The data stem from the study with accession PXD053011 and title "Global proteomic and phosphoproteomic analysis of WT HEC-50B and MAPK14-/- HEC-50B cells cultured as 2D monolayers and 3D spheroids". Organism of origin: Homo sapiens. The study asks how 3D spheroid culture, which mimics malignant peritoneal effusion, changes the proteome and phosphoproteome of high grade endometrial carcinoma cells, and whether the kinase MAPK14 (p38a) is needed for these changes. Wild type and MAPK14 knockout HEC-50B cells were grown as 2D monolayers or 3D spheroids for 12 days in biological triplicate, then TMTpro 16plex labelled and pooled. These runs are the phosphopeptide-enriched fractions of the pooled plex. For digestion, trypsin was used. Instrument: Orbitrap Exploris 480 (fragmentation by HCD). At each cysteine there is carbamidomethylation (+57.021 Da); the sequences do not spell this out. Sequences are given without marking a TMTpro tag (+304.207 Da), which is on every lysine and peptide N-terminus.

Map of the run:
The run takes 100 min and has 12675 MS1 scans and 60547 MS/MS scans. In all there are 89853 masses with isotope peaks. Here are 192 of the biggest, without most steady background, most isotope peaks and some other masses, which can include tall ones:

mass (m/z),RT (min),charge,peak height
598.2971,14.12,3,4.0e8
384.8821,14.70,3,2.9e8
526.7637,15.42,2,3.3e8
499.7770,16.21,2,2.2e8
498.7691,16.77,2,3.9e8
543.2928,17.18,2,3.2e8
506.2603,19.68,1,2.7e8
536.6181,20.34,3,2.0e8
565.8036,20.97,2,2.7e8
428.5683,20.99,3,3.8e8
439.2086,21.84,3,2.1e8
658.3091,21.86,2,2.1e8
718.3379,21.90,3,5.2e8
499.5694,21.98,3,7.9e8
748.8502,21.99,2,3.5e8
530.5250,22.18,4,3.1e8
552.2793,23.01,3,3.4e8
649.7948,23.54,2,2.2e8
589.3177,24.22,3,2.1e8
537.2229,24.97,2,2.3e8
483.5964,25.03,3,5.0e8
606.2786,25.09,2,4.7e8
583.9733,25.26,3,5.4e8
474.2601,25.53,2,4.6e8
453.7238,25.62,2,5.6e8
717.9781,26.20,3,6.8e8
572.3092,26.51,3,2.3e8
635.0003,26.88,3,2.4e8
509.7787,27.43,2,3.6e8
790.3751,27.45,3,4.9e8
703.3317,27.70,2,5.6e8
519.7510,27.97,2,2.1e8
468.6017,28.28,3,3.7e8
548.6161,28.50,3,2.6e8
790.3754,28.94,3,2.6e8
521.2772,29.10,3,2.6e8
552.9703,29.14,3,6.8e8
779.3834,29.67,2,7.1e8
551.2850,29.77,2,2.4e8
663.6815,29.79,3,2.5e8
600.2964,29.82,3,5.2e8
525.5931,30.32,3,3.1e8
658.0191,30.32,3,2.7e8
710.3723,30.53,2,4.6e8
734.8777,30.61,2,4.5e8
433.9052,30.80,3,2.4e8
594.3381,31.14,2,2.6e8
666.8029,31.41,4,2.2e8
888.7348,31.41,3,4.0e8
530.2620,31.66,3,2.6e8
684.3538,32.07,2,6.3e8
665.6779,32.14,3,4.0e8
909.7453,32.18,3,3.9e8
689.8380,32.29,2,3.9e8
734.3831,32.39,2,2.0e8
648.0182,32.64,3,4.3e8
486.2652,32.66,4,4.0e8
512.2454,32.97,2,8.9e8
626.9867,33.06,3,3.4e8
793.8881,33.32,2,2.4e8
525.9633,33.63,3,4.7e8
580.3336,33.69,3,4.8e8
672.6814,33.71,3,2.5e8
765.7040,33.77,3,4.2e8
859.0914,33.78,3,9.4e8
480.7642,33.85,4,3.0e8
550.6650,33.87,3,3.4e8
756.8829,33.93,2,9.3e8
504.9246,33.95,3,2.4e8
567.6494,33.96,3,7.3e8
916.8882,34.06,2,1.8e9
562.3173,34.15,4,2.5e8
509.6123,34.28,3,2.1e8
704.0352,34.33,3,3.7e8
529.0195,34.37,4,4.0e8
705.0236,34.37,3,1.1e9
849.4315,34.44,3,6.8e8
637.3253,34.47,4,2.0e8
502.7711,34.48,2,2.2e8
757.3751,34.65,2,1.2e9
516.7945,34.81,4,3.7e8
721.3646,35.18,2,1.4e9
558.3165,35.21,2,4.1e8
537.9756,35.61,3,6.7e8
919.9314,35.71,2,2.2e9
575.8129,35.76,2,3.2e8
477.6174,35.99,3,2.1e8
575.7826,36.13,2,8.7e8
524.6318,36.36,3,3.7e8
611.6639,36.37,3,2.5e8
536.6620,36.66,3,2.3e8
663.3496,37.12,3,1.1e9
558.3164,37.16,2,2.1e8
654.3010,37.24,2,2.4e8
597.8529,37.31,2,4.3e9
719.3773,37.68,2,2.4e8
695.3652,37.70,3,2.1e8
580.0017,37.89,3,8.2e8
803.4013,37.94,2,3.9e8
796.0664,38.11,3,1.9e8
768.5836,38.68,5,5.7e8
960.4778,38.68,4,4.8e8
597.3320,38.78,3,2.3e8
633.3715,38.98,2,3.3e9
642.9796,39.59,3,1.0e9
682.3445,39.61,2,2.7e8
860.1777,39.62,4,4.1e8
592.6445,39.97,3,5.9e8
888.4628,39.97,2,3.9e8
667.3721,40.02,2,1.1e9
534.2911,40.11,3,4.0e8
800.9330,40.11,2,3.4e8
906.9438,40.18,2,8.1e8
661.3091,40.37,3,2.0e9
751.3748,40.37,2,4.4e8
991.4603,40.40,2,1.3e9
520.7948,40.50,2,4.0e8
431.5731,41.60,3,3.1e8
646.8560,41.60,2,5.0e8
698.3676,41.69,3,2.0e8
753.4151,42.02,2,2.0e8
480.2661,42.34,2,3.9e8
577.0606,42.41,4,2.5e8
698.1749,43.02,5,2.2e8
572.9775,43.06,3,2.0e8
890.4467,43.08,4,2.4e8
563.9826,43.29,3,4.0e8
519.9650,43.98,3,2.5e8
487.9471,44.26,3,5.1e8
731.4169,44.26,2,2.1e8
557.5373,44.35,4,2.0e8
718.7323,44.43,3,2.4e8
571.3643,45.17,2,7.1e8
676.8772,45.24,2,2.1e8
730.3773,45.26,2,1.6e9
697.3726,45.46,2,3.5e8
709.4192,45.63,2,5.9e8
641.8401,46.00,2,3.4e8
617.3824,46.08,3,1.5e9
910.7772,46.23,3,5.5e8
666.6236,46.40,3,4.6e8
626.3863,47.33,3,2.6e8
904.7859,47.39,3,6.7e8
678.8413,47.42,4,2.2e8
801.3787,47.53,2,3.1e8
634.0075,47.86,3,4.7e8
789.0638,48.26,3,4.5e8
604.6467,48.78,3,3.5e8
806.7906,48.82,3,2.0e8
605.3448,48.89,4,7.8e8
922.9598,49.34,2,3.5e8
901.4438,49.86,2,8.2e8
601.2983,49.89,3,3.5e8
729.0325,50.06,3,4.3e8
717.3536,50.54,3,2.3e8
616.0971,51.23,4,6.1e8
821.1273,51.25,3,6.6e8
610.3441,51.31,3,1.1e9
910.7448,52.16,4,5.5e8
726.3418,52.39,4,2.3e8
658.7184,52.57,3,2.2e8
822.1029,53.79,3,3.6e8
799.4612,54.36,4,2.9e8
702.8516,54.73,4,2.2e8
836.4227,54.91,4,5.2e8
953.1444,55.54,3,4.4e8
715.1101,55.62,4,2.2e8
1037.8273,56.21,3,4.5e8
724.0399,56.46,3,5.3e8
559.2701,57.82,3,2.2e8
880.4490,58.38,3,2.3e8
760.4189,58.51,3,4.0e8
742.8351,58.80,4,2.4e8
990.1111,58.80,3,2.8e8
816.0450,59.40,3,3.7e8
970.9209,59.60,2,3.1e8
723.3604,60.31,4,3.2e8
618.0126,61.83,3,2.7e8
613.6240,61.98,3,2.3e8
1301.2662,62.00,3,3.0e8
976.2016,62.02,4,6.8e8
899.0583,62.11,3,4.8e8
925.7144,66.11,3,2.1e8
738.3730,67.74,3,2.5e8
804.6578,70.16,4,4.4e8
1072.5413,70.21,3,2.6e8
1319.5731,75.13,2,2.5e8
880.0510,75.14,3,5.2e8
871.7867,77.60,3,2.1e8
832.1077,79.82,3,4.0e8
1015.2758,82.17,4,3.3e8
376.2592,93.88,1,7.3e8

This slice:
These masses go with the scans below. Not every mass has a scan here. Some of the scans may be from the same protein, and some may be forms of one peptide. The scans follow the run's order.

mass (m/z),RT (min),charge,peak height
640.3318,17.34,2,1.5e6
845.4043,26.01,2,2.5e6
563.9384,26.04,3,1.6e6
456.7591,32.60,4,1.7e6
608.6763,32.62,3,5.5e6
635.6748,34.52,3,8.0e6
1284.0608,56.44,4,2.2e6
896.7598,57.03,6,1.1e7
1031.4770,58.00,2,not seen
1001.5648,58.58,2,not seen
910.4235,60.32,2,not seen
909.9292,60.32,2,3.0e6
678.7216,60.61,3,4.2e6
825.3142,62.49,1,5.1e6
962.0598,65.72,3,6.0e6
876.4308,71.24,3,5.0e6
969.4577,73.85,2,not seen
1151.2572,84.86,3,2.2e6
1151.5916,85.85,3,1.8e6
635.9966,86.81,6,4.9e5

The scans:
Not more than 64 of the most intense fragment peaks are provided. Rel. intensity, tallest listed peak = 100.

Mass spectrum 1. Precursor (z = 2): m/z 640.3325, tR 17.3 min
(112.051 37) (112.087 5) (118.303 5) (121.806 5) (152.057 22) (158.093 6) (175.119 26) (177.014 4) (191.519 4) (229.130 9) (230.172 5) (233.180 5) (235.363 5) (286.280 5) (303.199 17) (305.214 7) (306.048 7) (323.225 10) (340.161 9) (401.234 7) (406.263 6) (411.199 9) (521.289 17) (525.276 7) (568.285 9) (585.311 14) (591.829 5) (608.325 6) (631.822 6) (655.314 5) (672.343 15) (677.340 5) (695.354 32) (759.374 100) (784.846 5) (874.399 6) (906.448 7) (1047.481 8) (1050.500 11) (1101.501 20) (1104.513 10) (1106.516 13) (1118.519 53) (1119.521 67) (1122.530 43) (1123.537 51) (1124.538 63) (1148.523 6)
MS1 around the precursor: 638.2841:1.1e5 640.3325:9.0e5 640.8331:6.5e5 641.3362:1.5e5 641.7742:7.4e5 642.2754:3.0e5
Labelled peaks:
759.374	y(7)
695.354	b(4)
175.119	y(1)
521.289	b(2)
672.343	y(6)
585.311	y(5)
568.285	y(5)-NH3
411.199	internal-PNQA
340.161	internal-PNQ
229.130	y(2)-NH3
305.214	whole tag
906.448	b(6)
406.263	b(1)
608.325	b(3)
158.093	y(1)-NH3
631.822	prec-NH3^2
874.399	y(8)
655.314	y(6)-NH3
677.340	b(4)-H2O
112.087	imm R-NH3
Potential peptides:
1) TDSSPNQAR	99%
From: Polypyrimidine tract-binding protein 1 (PTBP1, P26599)

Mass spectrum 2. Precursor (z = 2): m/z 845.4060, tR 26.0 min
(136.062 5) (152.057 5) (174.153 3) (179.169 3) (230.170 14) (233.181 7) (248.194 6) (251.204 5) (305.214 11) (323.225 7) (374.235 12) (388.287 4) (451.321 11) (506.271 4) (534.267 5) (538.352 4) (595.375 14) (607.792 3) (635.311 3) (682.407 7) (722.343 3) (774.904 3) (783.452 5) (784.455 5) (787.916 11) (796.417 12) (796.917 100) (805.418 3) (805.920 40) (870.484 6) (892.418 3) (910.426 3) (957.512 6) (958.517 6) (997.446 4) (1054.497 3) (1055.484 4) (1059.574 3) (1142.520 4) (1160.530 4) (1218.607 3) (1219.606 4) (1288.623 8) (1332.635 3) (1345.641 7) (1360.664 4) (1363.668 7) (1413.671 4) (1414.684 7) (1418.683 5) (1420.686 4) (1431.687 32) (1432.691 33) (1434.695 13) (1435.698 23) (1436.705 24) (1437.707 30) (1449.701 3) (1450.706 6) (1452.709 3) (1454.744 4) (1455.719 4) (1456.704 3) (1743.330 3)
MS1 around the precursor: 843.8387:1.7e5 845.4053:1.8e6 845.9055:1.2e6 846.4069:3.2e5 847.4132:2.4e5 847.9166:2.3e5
Labelled peaks:
595.375	y(3)
796.417	prec-H3PO4^2
305.214	whole tag
451.321	y(1)
682.407	y(4)
870.484	y(6)
958.517	y(7) isotope
957.512	y(7)
534.267	b(2)-H3PO4
784.455	y(5) isotope
783.452	y(5)
538.352	y(2)
722.343	b(4)-H3PO4
635.311	b(3)-H3PO4
910.426	b(6)-H3PO4
1218.607	y(9)
Potential peptides:
1) S(+79.97)CTSSTSGSK	90%
From: Glycogen [starch] synthase, muscle (GYS1, P13807)

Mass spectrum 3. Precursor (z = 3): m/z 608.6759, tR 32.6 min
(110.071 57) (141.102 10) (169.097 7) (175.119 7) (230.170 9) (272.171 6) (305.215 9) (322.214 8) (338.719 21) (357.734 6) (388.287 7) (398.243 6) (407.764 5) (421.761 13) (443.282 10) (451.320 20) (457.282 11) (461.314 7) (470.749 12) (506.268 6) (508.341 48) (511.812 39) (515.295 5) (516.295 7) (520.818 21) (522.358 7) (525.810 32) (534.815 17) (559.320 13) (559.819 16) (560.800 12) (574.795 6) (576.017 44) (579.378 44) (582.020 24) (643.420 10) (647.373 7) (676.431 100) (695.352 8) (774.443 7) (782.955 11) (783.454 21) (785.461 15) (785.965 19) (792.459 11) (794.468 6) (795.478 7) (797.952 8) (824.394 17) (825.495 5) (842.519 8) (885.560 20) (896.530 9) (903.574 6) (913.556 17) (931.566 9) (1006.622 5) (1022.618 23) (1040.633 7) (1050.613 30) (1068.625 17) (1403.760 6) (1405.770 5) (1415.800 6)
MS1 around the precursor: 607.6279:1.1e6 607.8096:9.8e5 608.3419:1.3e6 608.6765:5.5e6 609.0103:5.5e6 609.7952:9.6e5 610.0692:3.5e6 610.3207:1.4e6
Labelled peaks:
676.431	y(4)
110.071	imm H
508.341	y(2)
576.017	prec-H3PO4^3
579.378	y(3)
525.810	b(7)-H3PO4^2
1050.613	b(7)-H3PO4
338.719	y(4)^2
451.320	y(1)
913.556	b(6)-H3PO4
421.761	b(5)-H3PO4^2
470.749	b(5)^2
457.282	b(6)-H3PO4^2
643.420	b(3)-H3PO4
141.102	internal-PA-CO
305.215	whole tag
842.519	b(5)-H3PO4
322.214	b(3)-H3PO4^2
461.314	b(1)
169.097	internal-PA
506.268	b(6)^2
357.734	b(4)-H3PO4^2
574.795	b(7)^2
Potential peptides:
1) RLS(+79.97)AQAHPAGK	99%
From: Autophagy-related protein 2 homolog A (ATG2A, Q2TAZ0)

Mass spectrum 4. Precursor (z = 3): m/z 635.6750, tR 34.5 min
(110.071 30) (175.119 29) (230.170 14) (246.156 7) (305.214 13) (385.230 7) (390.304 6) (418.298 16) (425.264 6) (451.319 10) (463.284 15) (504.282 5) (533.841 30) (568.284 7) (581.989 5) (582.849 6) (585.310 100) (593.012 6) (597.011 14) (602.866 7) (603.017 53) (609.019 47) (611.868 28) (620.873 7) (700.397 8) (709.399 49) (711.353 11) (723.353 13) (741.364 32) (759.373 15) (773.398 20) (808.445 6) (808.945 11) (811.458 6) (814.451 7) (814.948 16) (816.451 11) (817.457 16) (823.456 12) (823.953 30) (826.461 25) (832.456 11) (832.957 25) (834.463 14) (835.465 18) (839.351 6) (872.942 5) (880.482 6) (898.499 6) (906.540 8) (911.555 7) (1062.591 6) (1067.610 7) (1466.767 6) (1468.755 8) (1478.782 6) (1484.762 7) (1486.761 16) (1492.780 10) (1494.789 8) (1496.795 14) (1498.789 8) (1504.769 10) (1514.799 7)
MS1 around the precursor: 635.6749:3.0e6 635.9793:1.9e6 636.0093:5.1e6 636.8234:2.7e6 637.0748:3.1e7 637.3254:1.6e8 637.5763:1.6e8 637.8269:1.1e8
Labelled peaks:
585.310	y(5)
603.017	prec-H3PO4^3
741.364	y(7)-H3PO4
533.841	b(4)^2
175.119	y(1)
611.868	b(6)-H3PO4^2
418.298	b(1)
305.214	whole tag
246.156	y(2)
568.284	y(5)-NH3
390.304	a(1)
Potential peptides:
1) LKTDSS(+79.97)PNQAR	90%
2) LKTDS(+79.97)SPNQAR	10%
Positional isomers that this scan does not fully resolve.
From: Polypyrimidine tract-binding protein 1 (PTBP1, P26599)

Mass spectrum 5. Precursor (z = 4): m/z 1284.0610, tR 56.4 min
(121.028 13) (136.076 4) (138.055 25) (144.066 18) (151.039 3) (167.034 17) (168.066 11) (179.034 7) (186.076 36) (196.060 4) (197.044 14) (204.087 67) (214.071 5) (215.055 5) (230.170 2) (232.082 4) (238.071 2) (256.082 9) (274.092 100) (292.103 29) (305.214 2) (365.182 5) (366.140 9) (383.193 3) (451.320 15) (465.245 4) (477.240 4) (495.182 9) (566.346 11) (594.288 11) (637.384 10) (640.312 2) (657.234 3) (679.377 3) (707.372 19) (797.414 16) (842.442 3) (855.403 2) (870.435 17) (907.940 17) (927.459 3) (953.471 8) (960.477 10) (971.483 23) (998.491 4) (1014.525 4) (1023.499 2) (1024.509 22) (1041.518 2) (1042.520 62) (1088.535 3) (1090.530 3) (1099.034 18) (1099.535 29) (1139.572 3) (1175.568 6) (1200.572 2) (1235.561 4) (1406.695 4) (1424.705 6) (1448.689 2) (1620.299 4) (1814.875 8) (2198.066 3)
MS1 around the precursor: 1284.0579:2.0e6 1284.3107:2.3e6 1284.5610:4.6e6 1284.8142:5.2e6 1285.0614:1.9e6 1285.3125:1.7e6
Labelled peaks: nothing assigned
Potential peptides: unknown

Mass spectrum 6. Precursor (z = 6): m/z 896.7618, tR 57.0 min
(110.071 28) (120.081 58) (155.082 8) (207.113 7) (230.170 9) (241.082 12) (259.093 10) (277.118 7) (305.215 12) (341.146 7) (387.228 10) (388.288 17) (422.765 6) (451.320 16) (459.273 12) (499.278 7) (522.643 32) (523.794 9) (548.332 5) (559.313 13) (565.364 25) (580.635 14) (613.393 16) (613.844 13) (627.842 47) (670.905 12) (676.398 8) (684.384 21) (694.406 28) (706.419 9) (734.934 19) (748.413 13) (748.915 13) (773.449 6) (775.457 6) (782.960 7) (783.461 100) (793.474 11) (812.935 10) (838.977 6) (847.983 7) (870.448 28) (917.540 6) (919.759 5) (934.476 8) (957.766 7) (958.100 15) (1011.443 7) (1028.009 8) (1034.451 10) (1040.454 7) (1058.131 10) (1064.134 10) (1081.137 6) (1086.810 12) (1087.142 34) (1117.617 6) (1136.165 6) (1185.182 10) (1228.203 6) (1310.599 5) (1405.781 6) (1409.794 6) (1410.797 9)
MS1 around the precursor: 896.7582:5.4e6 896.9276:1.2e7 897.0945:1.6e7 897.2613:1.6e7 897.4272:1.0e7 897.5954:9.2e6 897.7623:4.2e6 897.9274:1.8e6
Labelled peaks:
783.461	y(9)^2
120.081	imm F
627.842	b(8)^2
522.643	y(9)^3
110.071	imm H
694.406	y(3)
870.448	b(12)^2
565.364	y(2)
684.384	b(9)^2
734.934	y(8)^2
451.320	y(1)
613.393	y(5)^2
958.100	b(21)^3 isotope
580.635	b(12)^3
559.313	b(7)^2
748.915	b(10)^2 isotope
748.413	b(10)^2
670.905	y(6)^2
305.215	whole tag
241.082	internal-EE-H2O
459.273	b(5)^2
793.474	y(4)
259.093	internal-EE
812.935	b(11)^2
523.794	b(6)^2
706.419	y(7)^2
676.398	y(3)-H2O
934.476	b(13)^2
155.082	internal-PG
341.146	internal-PGAD
499.278	b(10)^3
847.983	y(10)^2
957.766	b(21)^3
277.118	internal-FE
1117.617	b(7)
838.977	y(10)-H2O^2
773.449	internal-PGADK
775.457	y(4)-H2O
917.540	b(5)
548.332	y(2)-NH3
Potential peptides:
1) LLRDDEAHLQEDQGEEECFHDCSASFEEEPGADKVENK	99%
From: Tetratricopeptide repeat protein 1 (TTC1, Q99614)

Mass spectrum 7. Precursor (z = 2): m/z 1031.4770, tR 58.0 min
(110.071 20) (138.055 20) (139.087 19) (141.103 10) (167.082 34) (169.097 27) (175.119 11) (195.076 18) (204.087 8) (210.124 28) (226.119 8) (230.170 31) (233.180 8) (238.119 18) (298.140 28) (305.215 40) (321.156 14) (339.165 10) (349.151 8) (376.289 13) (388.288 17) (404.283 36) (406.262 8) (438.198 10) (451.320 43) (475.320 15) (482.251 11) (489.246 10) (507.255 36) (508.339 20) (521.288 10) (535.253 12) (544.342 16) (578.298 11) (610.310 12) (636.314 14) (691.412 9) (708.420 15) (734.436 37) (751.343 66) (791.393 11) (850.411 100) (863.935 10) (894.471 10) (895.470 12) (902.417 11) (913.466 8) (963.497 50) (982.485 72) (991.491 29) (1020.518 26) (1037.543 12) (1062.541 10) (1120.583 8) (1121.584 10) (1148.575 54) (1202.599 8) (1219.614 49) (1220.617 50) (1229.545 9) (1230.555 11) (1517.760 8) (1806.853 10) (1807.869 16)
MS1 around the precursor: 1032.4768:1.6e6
Labelled peaks:
451.320	y(1)
305.215	whole tag
734.436	y(4)
404.283	b(1)
508.339	y(2)
544.342	b(3)-H3PO4
475.320	b(2)
376.289	a(1)
895.470	y(5) isotope
1230.555	b(8)-H3PO4 isotope
894.471	y(5)
691.412	b(4)-H3PO4
1229.545	b(8)-H3PO4
Potential peptides:
1) VAS(+79.97)FSCMCPEGK with an M+1 precursor	85%
2) VASFS(+79.97)CMCPEGK with an M+1 precursor	10%
Positional isomers that this scan does not fully resolve.
From: Neurogenic locus notch homolog protein 2 (NOTCH2, Q04721)

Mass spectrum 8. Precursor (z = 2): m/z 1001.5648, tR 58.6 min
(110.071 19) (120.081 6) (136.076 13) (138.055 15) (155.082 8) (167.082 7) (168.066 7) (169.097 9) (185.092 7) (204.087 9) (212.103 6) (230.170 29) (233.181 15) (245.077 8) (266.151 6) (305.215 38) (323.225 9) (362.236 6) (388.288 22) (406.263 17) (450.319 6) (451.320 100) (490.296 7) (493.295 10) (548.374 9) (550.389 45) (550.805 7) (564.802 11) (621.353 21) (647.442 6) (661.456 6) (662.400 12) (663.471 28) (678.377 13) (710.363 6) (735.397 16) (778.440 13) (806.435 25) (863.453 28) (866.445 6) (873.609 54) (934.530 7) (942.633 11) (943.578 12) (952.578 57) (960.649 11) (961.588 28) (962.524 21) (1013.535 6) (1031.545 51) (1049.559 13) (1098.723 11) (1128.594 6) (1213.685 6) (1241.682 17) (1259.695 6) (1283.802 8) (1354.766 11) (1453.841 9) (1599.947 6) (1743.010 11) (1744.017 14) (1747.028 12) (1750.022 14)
Labelled peaks:
451.320	y(1)
952.578	prec-H3PO4^2
873.609	y(5)
1031.545	b(9)-H3PO4
550.389	y(2)
305.215	whole tag
663.471	y(3)
863.453	b(7)
806.435	b(6)
962.524	b(8)
621.353	b(3)
406.263	b(1)
1241.682	b(11)-H3PO4
735.397	b(5)
778.440	a(6)
678.377	b(4)
942.633	y(6)-H3PO4
1354.766	b(12)-H3PO4
1098.723	y(8)-H3PO4
493.295	b(2)
1453.841	b(13)-H3PO4
1283.802	y(11)-H3PO4
934.530	a(8)
1128.594	b(10)-H3PO4
Potential peptides:
1) TSQGGAGVS(+79.97)PLLVK	99%
From: Zinc finger protein 827 (ZNF827, Q17R98)

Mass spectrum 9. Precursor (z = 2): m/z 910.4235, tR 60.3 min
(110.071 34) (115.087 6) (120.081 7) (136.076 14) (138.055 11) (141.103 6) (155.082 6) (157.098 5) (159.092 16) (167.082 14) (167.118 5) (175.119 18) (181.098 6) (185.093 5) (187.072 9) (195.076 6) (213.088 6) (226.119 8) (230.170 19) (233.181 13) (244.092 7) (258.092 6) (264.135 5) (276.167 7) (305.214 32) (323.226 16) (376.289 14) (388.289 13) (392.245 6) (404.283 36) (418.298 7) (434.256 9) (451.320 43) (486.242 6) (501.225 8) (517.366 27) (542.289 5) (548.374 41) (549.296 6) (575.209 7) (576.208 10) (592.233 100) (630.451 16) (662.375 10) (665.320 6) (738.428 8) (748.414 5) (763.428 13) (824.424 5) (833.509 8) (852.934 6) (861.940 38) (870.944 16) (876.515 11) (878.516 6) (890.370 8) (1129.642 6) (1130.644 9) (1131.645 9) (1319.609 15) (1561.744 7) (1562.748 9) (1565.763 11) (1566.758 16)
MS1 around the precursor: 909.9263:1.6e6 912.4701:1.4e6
Labelled peaks:
592.233	y(4)
404.283	b(1)
305.214	whole tag
517.366	b(2)
175.119	y(1)
630.451	b(3)
376.289	a(1)
576.208	y(4)-NH3 isotope
1131.645	b(8)-H3PO4 2nd isotope
1130.644	b(8)-H3PO4 isotope
575.209	y(4)-NH3
1129.642	b(8)-H3PO4
Potential peptides:
1) VLIS(+79.97)DSLDPCCR with an M+1 precursor	35%
2) VLISDS(+79.97)LDPCCR with an M+1 precursor	15%
Positional isomers that this scan does not fully resolve.
From: D-3-phosphoglycerate dehydrogenase (PHGDH, O43175), if the peptide is right

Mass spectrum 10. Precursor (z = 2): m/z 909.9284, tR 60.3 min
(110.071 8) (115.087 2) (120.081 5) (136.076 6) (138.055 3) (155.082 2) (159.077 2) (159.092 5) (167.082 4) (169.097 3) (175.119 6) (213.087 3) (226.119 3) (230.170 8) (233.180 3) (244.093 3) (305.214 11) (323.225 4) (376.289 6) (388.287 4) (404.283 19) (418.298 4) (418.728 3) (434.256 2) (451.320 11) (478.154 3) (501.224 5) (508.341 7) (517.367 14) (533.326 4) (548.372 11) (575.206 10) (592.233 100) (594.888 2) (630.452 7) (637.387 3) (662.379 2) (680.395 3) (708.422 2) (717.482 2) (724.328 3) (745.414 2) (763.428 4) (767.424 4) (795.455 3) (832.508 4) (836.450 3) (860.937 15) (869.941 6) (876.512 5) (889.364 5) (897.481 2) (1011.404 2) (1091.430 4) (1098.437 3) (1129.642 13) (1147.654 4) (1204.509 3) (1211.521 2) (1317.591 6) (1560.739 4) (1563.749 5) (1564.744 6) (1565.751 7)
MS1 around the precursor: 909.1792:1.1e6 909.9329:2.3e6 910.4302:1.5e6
Labelled peaks:
592.233	y(4)
404.283	b(1)
860.937	prec-H3PO4^2
517.367	b(2)
1129.642	b(8)-H3PO4
305.214	whole tag
575.206	y(4)-NH3
630.452	b(3)
376.289	a(1)
1317.591	y(11)-H3PO4
175.119	y(1)
889.364	y(7)-H3PO4
832.508	b(5)
1091.430	y(9)-H3PO4
1204.509	y(10)-H3PO4
478.154	y(3)-NH3
213.087	internal-DP
717.482	b(4)
Potential peptides:
1) VLISDS(+79.97)LDPCCR	99%
From: D-3-phosphoglycerate dehydrogenase (PHGDH, O43175)
Apparently also in the isolation window: EVFSSCSSEVVLSGDDEEYQR (3+), giving b(2) 533.326, b(3) 680.395, y(5) 724.328, b(4) 767.424, y(8) 1011.404, y(9) 1098.437, y(10) 1211.521

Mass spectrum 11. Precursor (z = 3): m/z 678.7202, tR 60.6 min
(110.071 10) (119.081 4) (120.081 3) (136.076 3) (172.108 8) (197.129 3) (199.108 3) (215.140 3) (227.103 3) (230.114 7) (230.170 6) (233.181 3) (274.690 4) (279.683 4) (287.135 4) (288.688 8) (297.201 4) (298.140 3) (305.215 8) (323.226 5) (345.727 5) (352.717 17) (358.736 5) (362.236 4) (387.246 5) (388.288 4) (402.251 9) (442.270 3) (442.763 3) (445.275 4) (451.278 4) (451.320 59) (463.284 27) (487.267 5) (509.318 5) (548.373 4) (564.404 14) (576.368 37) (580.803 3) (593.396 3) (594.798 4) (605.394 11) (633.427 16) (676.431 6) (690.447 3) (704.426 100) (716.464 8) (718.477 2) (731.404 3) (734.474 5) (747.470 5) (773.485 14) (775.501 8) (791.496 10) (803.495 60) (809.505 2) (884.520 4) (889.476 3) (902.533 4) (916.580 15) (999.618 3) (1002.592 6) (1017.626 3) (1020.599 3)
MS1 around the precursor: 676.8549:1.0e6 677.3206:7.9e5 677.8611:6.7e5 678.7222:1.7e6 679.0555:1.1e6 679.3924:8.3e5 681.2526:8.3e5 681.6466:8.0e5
Labelled peaks:
704.426	b(4)
803.495	b(5)
451.320	y(1)
576.368	b(3)
463.284	b(2)
633.427	y(3)-H3PO4
916.580	b(6)
564.404	y(2)
791.496	y(5)-H3PO4
305.215	whole tag
775.501	a(5)
230.114	internal-TQ
676.431	a(4)
734.474	y(4)-H3PO4
287.135	internal-TQG
548.373	a(3)
445.275	b(2)-H2O
362.236	b(1)
731.404	y(3)
1017.626	b(7)
197.129	internal-TI-H2O
215.140	internal-TI
999.618	b(7)-H2O
889.476	y(5)
1020.599	y(7)-H3PO4
Potential peptides:
1) GTIQVITQGTS(+79.97)LK	98%
From: D-3-phosphoglycerate dehydrogenase (PHGDH, O43175)

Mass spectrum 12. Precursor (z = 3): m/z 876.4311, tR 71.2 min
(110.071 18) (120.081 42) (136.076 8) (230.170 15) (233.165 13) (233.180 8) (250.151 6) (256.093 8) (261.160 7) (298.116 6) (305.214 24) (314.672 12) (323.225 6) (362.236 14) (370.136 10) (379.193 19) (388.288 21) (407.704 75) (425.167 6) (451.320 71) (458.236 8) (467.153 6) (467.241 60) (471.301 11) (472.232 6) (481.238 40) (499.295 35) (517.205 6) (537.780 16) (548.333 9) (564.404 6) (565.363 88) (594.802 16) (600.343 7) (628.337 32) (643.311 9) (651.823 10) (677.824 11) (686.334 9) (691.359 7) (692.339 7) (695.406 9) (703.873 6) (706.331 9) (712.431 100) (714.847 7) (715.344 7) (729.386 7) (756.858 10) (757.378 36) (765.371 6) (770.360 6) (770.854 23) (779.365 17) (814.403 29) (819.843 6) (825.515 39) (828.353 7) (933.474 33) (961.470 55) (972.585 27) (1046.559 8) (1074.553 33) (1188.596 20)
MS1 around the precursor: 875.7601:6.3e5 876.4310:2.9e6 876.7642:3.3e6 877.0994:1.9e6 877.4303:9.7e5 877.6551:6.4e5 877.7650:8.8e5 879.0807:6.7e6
Labelled peaks:
712.431	y(3)
565.363	y(2)
407.704	b(5)^2
451.320	y(1)
961.470	b(6)
120.081	imm F
481.238	b(6)^2
825.515	y(4)
757.378	b(4)
499.295	b(2)
933.474	a(6)
1074.553	b(7)
628.337	b(3)
814.403	b(5)
972.585	y(5)
305.214	whole tag
1188.596	b(8)
379.193	b(4)^2
110.071	imm H
779.365	b(12)-H3PO4^2
594.802	b(8)^2
537.780	b(7)^2
362.236	b(1)
233.165	internal-FL-CO
314.672	b(3)^2
471.301	a(2)
651.823	b(9)^2
686.334	b(10)-H3PO4^2
695.406	y(3)-NH3
548.333	y(2)-NH3
643.311	b(9)-NH3^2
1046.559	a(7)
729.386	a(4)
715.344	b(11)-H3PO4^2 isotope
714.847	b(11)-H3PO4^2
600.343	a(3)
261.160	internal-FL
828.353	b(12)^2
819.843	b(12)-NH3^2
472.232	b(6)-H2O^2
250.151	b(2)^2
Potential peptides:
1) GHEEGFLNNS(+79.97)GEFLFNK	99%
From: Mitogen-activated protein kinase 6 (MAPK6, Q16659)

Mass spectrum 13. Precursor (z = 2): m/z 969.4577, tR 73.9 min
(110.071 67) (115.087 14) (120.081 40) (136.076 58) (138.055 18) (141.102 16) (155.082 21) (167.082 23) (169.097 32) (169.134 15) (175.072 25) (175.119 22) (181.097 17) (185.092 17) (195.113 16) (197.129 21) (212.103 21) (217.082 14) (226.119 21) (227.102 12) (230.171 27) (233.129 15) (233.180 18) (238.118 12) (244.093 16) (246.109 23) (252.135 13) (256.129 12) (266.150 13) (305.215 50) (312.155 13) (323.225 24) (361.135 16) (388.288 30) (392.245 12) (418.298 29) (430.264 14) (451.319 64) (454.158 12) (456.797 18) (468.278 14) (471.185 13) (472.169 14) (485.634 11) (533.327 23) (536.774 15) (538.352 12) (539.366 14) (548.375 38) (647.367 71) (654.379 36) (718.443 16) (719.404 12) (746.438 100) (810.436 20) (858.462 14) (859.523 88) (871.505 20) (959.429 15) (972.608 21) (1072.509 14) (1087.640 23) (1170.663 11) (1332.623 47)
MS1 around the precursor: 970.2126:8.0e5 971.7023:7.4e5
Labelled peaks:
746.438	b(4)
859.523	b(5)
647.367	b(3)
136.076	imm Y
305.215	whole tag
418.298	b(1)
175.072	y(2)-H3PO4
533.327	b(2)
246.109	y(3)-H3PO4
1087.640	b(7)
972.608	b(6)
718.443	a(4)
361.135	y(4)-H3PO4
1170.663	b(8)-H2O
Potential peptides:
1) LDNVLLDTYQDAS(+79.97)S	55%
2) LDNVLLDTYQDASS(+79.97)	25%
3) LDNVLLDT(+79.97)YQDASS	15%
Positional isomers that this scan does not fully resolve.
From: O-phosphoseryl-tRNA(Sec) selenium transferase (SEPSECS, Q9HD40)

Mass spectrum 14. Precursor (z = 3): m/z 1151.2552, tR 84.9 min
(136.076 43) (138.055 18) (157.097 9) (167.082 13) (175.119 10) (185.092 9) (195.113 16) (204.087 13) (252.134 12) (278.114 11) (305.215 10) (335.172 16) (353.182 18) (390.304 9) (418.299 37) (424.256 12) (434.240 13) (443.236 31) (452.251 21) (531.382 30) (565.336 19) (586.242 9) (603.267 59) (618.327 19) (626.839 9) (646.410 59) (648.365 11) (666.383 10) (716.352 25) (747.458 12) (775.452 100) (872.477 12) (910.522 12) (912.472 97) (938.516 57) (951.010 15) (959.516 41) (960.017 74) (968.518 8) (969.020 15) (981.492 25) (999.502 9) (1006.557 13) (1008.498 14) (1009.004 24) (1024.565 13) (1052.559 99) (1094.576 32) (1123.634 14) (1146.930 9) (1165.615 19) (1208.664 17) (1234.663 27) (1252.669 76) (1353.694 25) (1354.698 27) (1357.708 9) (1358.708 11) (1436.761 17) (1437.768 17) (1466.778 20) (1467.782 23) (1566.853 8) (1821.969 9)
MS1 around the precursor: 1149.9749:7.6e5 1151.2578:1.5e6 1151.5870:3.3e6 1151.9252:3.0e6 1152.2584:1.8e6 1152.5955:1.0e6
Labelled peaks:
775.452	b(4)
1052.559	b(6)
912.472	y(8)
1252.669	b(8)
960.017	y(19)-H3PO4^2 isotope
646.410	b(3)
603.267	y(5)
938.516	b(5)
136.076	imm Y
959.516	y(19)-H3PO4^2
418.299	b(1)
1094.576	y(10)-H3PO4
443.236	y(4)
531.382	b(2)
1354.698	y(26)-H3PO4^2
1234.663	b(8)-H2O
716.352	y(6)
1353.694	y(13)-H3PO4
981.492	y(9)-H3PO4
1009.004	y(19)^2 isotope
1467.782	y(14)-H3PO4 isotope
452.251	internal-PPGTV
1466.778	y(14)-H3PO4
565.336	internal-PPGTVL
1165.615	y(11)-H3PO4
353.182	internal-PPGT
1437.768	b(10) isotope
1436.761	b(10)
195.113	internal-PP
1008.498	y(19)^2
1024.565	a(6)
167.082	internal-PS-H2O
252.134	internal-PPG
747.458	a(4)
910.522	a(5)
278.114	internal-YN
305.215	whole tag
175.119	y(1)
157.097	internal-PS-CO
999.502	y(19)-H2O^2
390.304	a(1)
586.242	y(5)-NH3
185.092	internal-PS
Potential peptides:
1) LLDEYNVTPSPPGTVLTSALS(+79.97)PVICGPNR	99%
From: Neurogenic locus notch homolog protein 2 (NOTCH2, Q04721)

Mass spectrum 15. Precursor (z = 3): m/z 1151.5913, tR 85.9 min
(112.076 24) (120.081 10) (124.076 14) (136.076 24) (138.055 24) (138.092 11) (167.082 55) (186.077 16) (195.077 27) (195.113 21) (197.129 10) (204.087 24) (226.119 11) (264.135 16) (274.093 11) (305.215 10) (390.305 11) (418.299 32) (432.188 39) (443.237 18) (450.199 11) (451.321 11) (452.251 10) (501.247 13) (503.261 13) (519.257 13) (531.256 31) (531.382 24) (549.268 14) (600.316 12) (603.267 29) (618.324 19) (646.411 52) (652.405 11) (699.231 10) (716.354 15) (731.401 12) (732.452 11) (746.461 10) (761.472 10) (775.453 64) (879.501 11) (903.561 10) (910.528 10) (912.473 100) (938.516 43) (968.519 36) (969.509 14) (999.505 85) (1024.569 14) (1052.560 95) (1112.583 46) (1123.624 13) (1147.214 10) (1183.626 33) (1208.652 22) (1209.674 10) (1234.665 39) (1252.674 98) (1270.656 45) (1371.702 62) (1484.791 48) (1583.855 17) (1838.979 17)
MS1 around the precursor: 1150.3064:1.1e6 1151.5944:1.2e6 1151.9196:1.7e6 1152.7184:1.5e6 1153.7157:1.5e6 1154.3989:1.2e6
Labelled peaks:
912.473	y(8)
1252.674	b(8)
1052.560	b(6)
999.505	y(9)
775.453	b(4)
1371.702	y(13)
646.411	b(3)
1484.791	y(14)
1112.583	y(10)
1270.656	y(12)
938.516	b(5)
1234.665	b(8)-H2O
968.519	y(19)^2
1183.626	y(11)
418.299	b(1)
603.267	y(5)
531.382	b(2)
136.076	imm Y
195.113	internal-PP
443.237	y(4)
1583.855	y(15)
1838.979	y(18)
716.354	y(6)
1024.569	a(6)
390.305	a(1)
452.251	internal-PPGTV
197.129	internal-PV
305.215	whole tag
Potential peptides:
1) LLDEYNVTPS(+79.97)PPGTVLTSALSPVICGPNR with an M+1 precursor	95%
From: Neurogenic locus notch homolog protein 2 (NOTCH2, Q04721)

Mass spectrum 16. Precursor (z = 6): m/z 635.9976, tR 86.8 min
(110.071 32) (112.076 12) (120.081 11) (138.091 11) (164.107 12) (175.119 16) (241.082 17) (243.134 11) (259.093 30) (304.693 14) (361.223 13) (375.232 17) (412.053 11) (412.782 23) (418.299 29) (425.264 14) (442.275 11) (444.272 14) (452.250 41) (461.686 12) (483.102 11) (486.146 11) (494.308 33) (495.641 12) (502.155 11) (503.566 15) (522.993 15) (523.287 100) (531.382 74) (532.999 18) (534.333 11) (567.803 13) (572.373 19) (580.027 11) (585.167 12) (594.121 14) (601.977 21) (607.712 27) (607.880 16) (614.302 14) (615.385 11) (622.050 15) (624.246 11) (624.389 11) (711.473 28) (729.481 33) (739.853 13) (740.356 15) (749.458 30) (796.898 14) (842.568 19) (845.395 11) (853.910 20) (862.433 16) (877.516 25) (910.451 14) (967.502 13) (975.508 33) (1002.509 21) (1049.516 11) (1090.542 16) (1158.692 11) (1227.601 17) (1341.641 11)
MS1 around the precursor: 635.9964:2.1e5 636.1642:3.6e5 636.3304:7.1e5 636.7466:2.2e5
Labelled peaks:
523.287	b(2)
452.250	b(1)
975.508	y(8)
110.071	imm H
749.458	b(4)
877.516	b(5)
1002.509	y(17)^2
853.910	y(14)^2
572.373	b(3)-CH4SO
1227.601	y(10)
1090.542	y(9)
862.433	y(7)
175.119	y(1)
740.356	y(12)^2 isotope
425.264	y(3)
910.451	y(15)^2
614.302	y(10)^2
739.853	y(12)^2
845.395	y(7)-NH3
1341.641	y(11)
Potential peptides:
1) M(+15.99)ALIQMGSVEEAVQALIDLHNHDLGENHHLR	99%
From: Polypyrimidine tract-binding protein 1 (PTBP1, P26599)

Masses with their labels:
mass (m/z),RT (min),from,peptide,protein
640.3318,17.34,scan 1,TDSSPNQAR,PTBP1
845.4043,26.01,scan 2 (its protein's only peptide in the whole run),S(+79.97)CTSSTSGSK,GYS1 (rests on one peptide)
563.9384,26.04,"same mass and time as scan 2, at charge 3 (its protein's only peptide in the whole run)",S(+79.97)CTSSTSGSK,GYS1 (rests on one peptide)
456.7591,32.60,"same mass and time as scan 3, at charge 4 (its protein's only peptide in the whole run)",RLS(+79.97)AQAHPAGK,ATG2A (rests on one peptide)
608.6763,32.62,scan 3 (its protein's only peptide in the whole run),RLS(+79.97)AQAHPAGK,ATG2A (rests on one peptide)
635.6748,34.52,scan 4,LKTDSS(+79.97)PNQAR (site uncertain),PTBP1
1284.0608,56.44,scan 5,no label,-
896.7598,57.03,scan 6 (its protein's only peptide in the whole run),LLRDDEAHLQEDQGEEECFHDCSASFEEEPGADKVENK,TTC1 (rests on one peptide)
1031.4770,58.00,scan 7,VAS(+79.97)FSCMCPEGK with an M+1 precursor (site uncertain),NOTCH2
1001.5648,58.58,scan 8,TSQGGAGVS(+79.97)PLLVK,ZNF827
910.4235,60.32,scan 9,VLIS(+79.97)DSLDPCCR with an M+1 precursor (only a guess),"PHGDH, if the peptide is right"
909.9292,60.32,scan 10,VLISDS(+79.97)LDPCCR,PHGDH
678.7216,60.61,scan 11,GTIQVITQGTS(+79.97)LK,PHGDH
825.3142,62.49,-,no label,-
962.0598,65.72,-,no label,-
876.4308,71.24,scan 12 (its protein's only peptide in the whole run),GHEEGFLNNS(+79.97)GEFLFNK,MAPK6 (rests on one peptide)
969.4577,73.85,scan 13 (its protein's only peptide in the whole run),LDNVLLDTYQDAS(+79.97)S (site uncertain),SEPSECS (rests on one peptide)
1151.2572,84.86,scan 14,LLDEYNVTPSPPGTVLTSALS(+79.97)PVICGPNR,NOTCH2
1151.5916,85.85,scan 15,LLDEYNVTPS(+79.97)PPGTVLTSALSPVICGPNR with an M+1 precursor,NOTCH2
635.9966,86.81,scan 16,M(+15.99)ALIQMGSVEEAVQALIDLHNHDLGENHHLR,PTBP1

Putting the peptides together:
- Scans 1, 4 and 16: 3 peptides of Polypyrimidine tract-binding protein 1 (PTBP1, P26599). These scans cover residues 136-146 and 519-549 of its 557 residues.
- Scans 7, 14 and 15: 2 peptides of Neurogenic locus notch homolog protein 2 (NOTCH2, Q04721). These scans cover residues 357-368 and 2061-2089 of its 2471 residues.
- Scans 10 and 11: 2 peptides of D-3-phosphoglycerate dehydrogenase (PHGDH, O43175). These scans cover residues 9-20 and 352-364 of its 533 residues. Scan 9 may belong here too.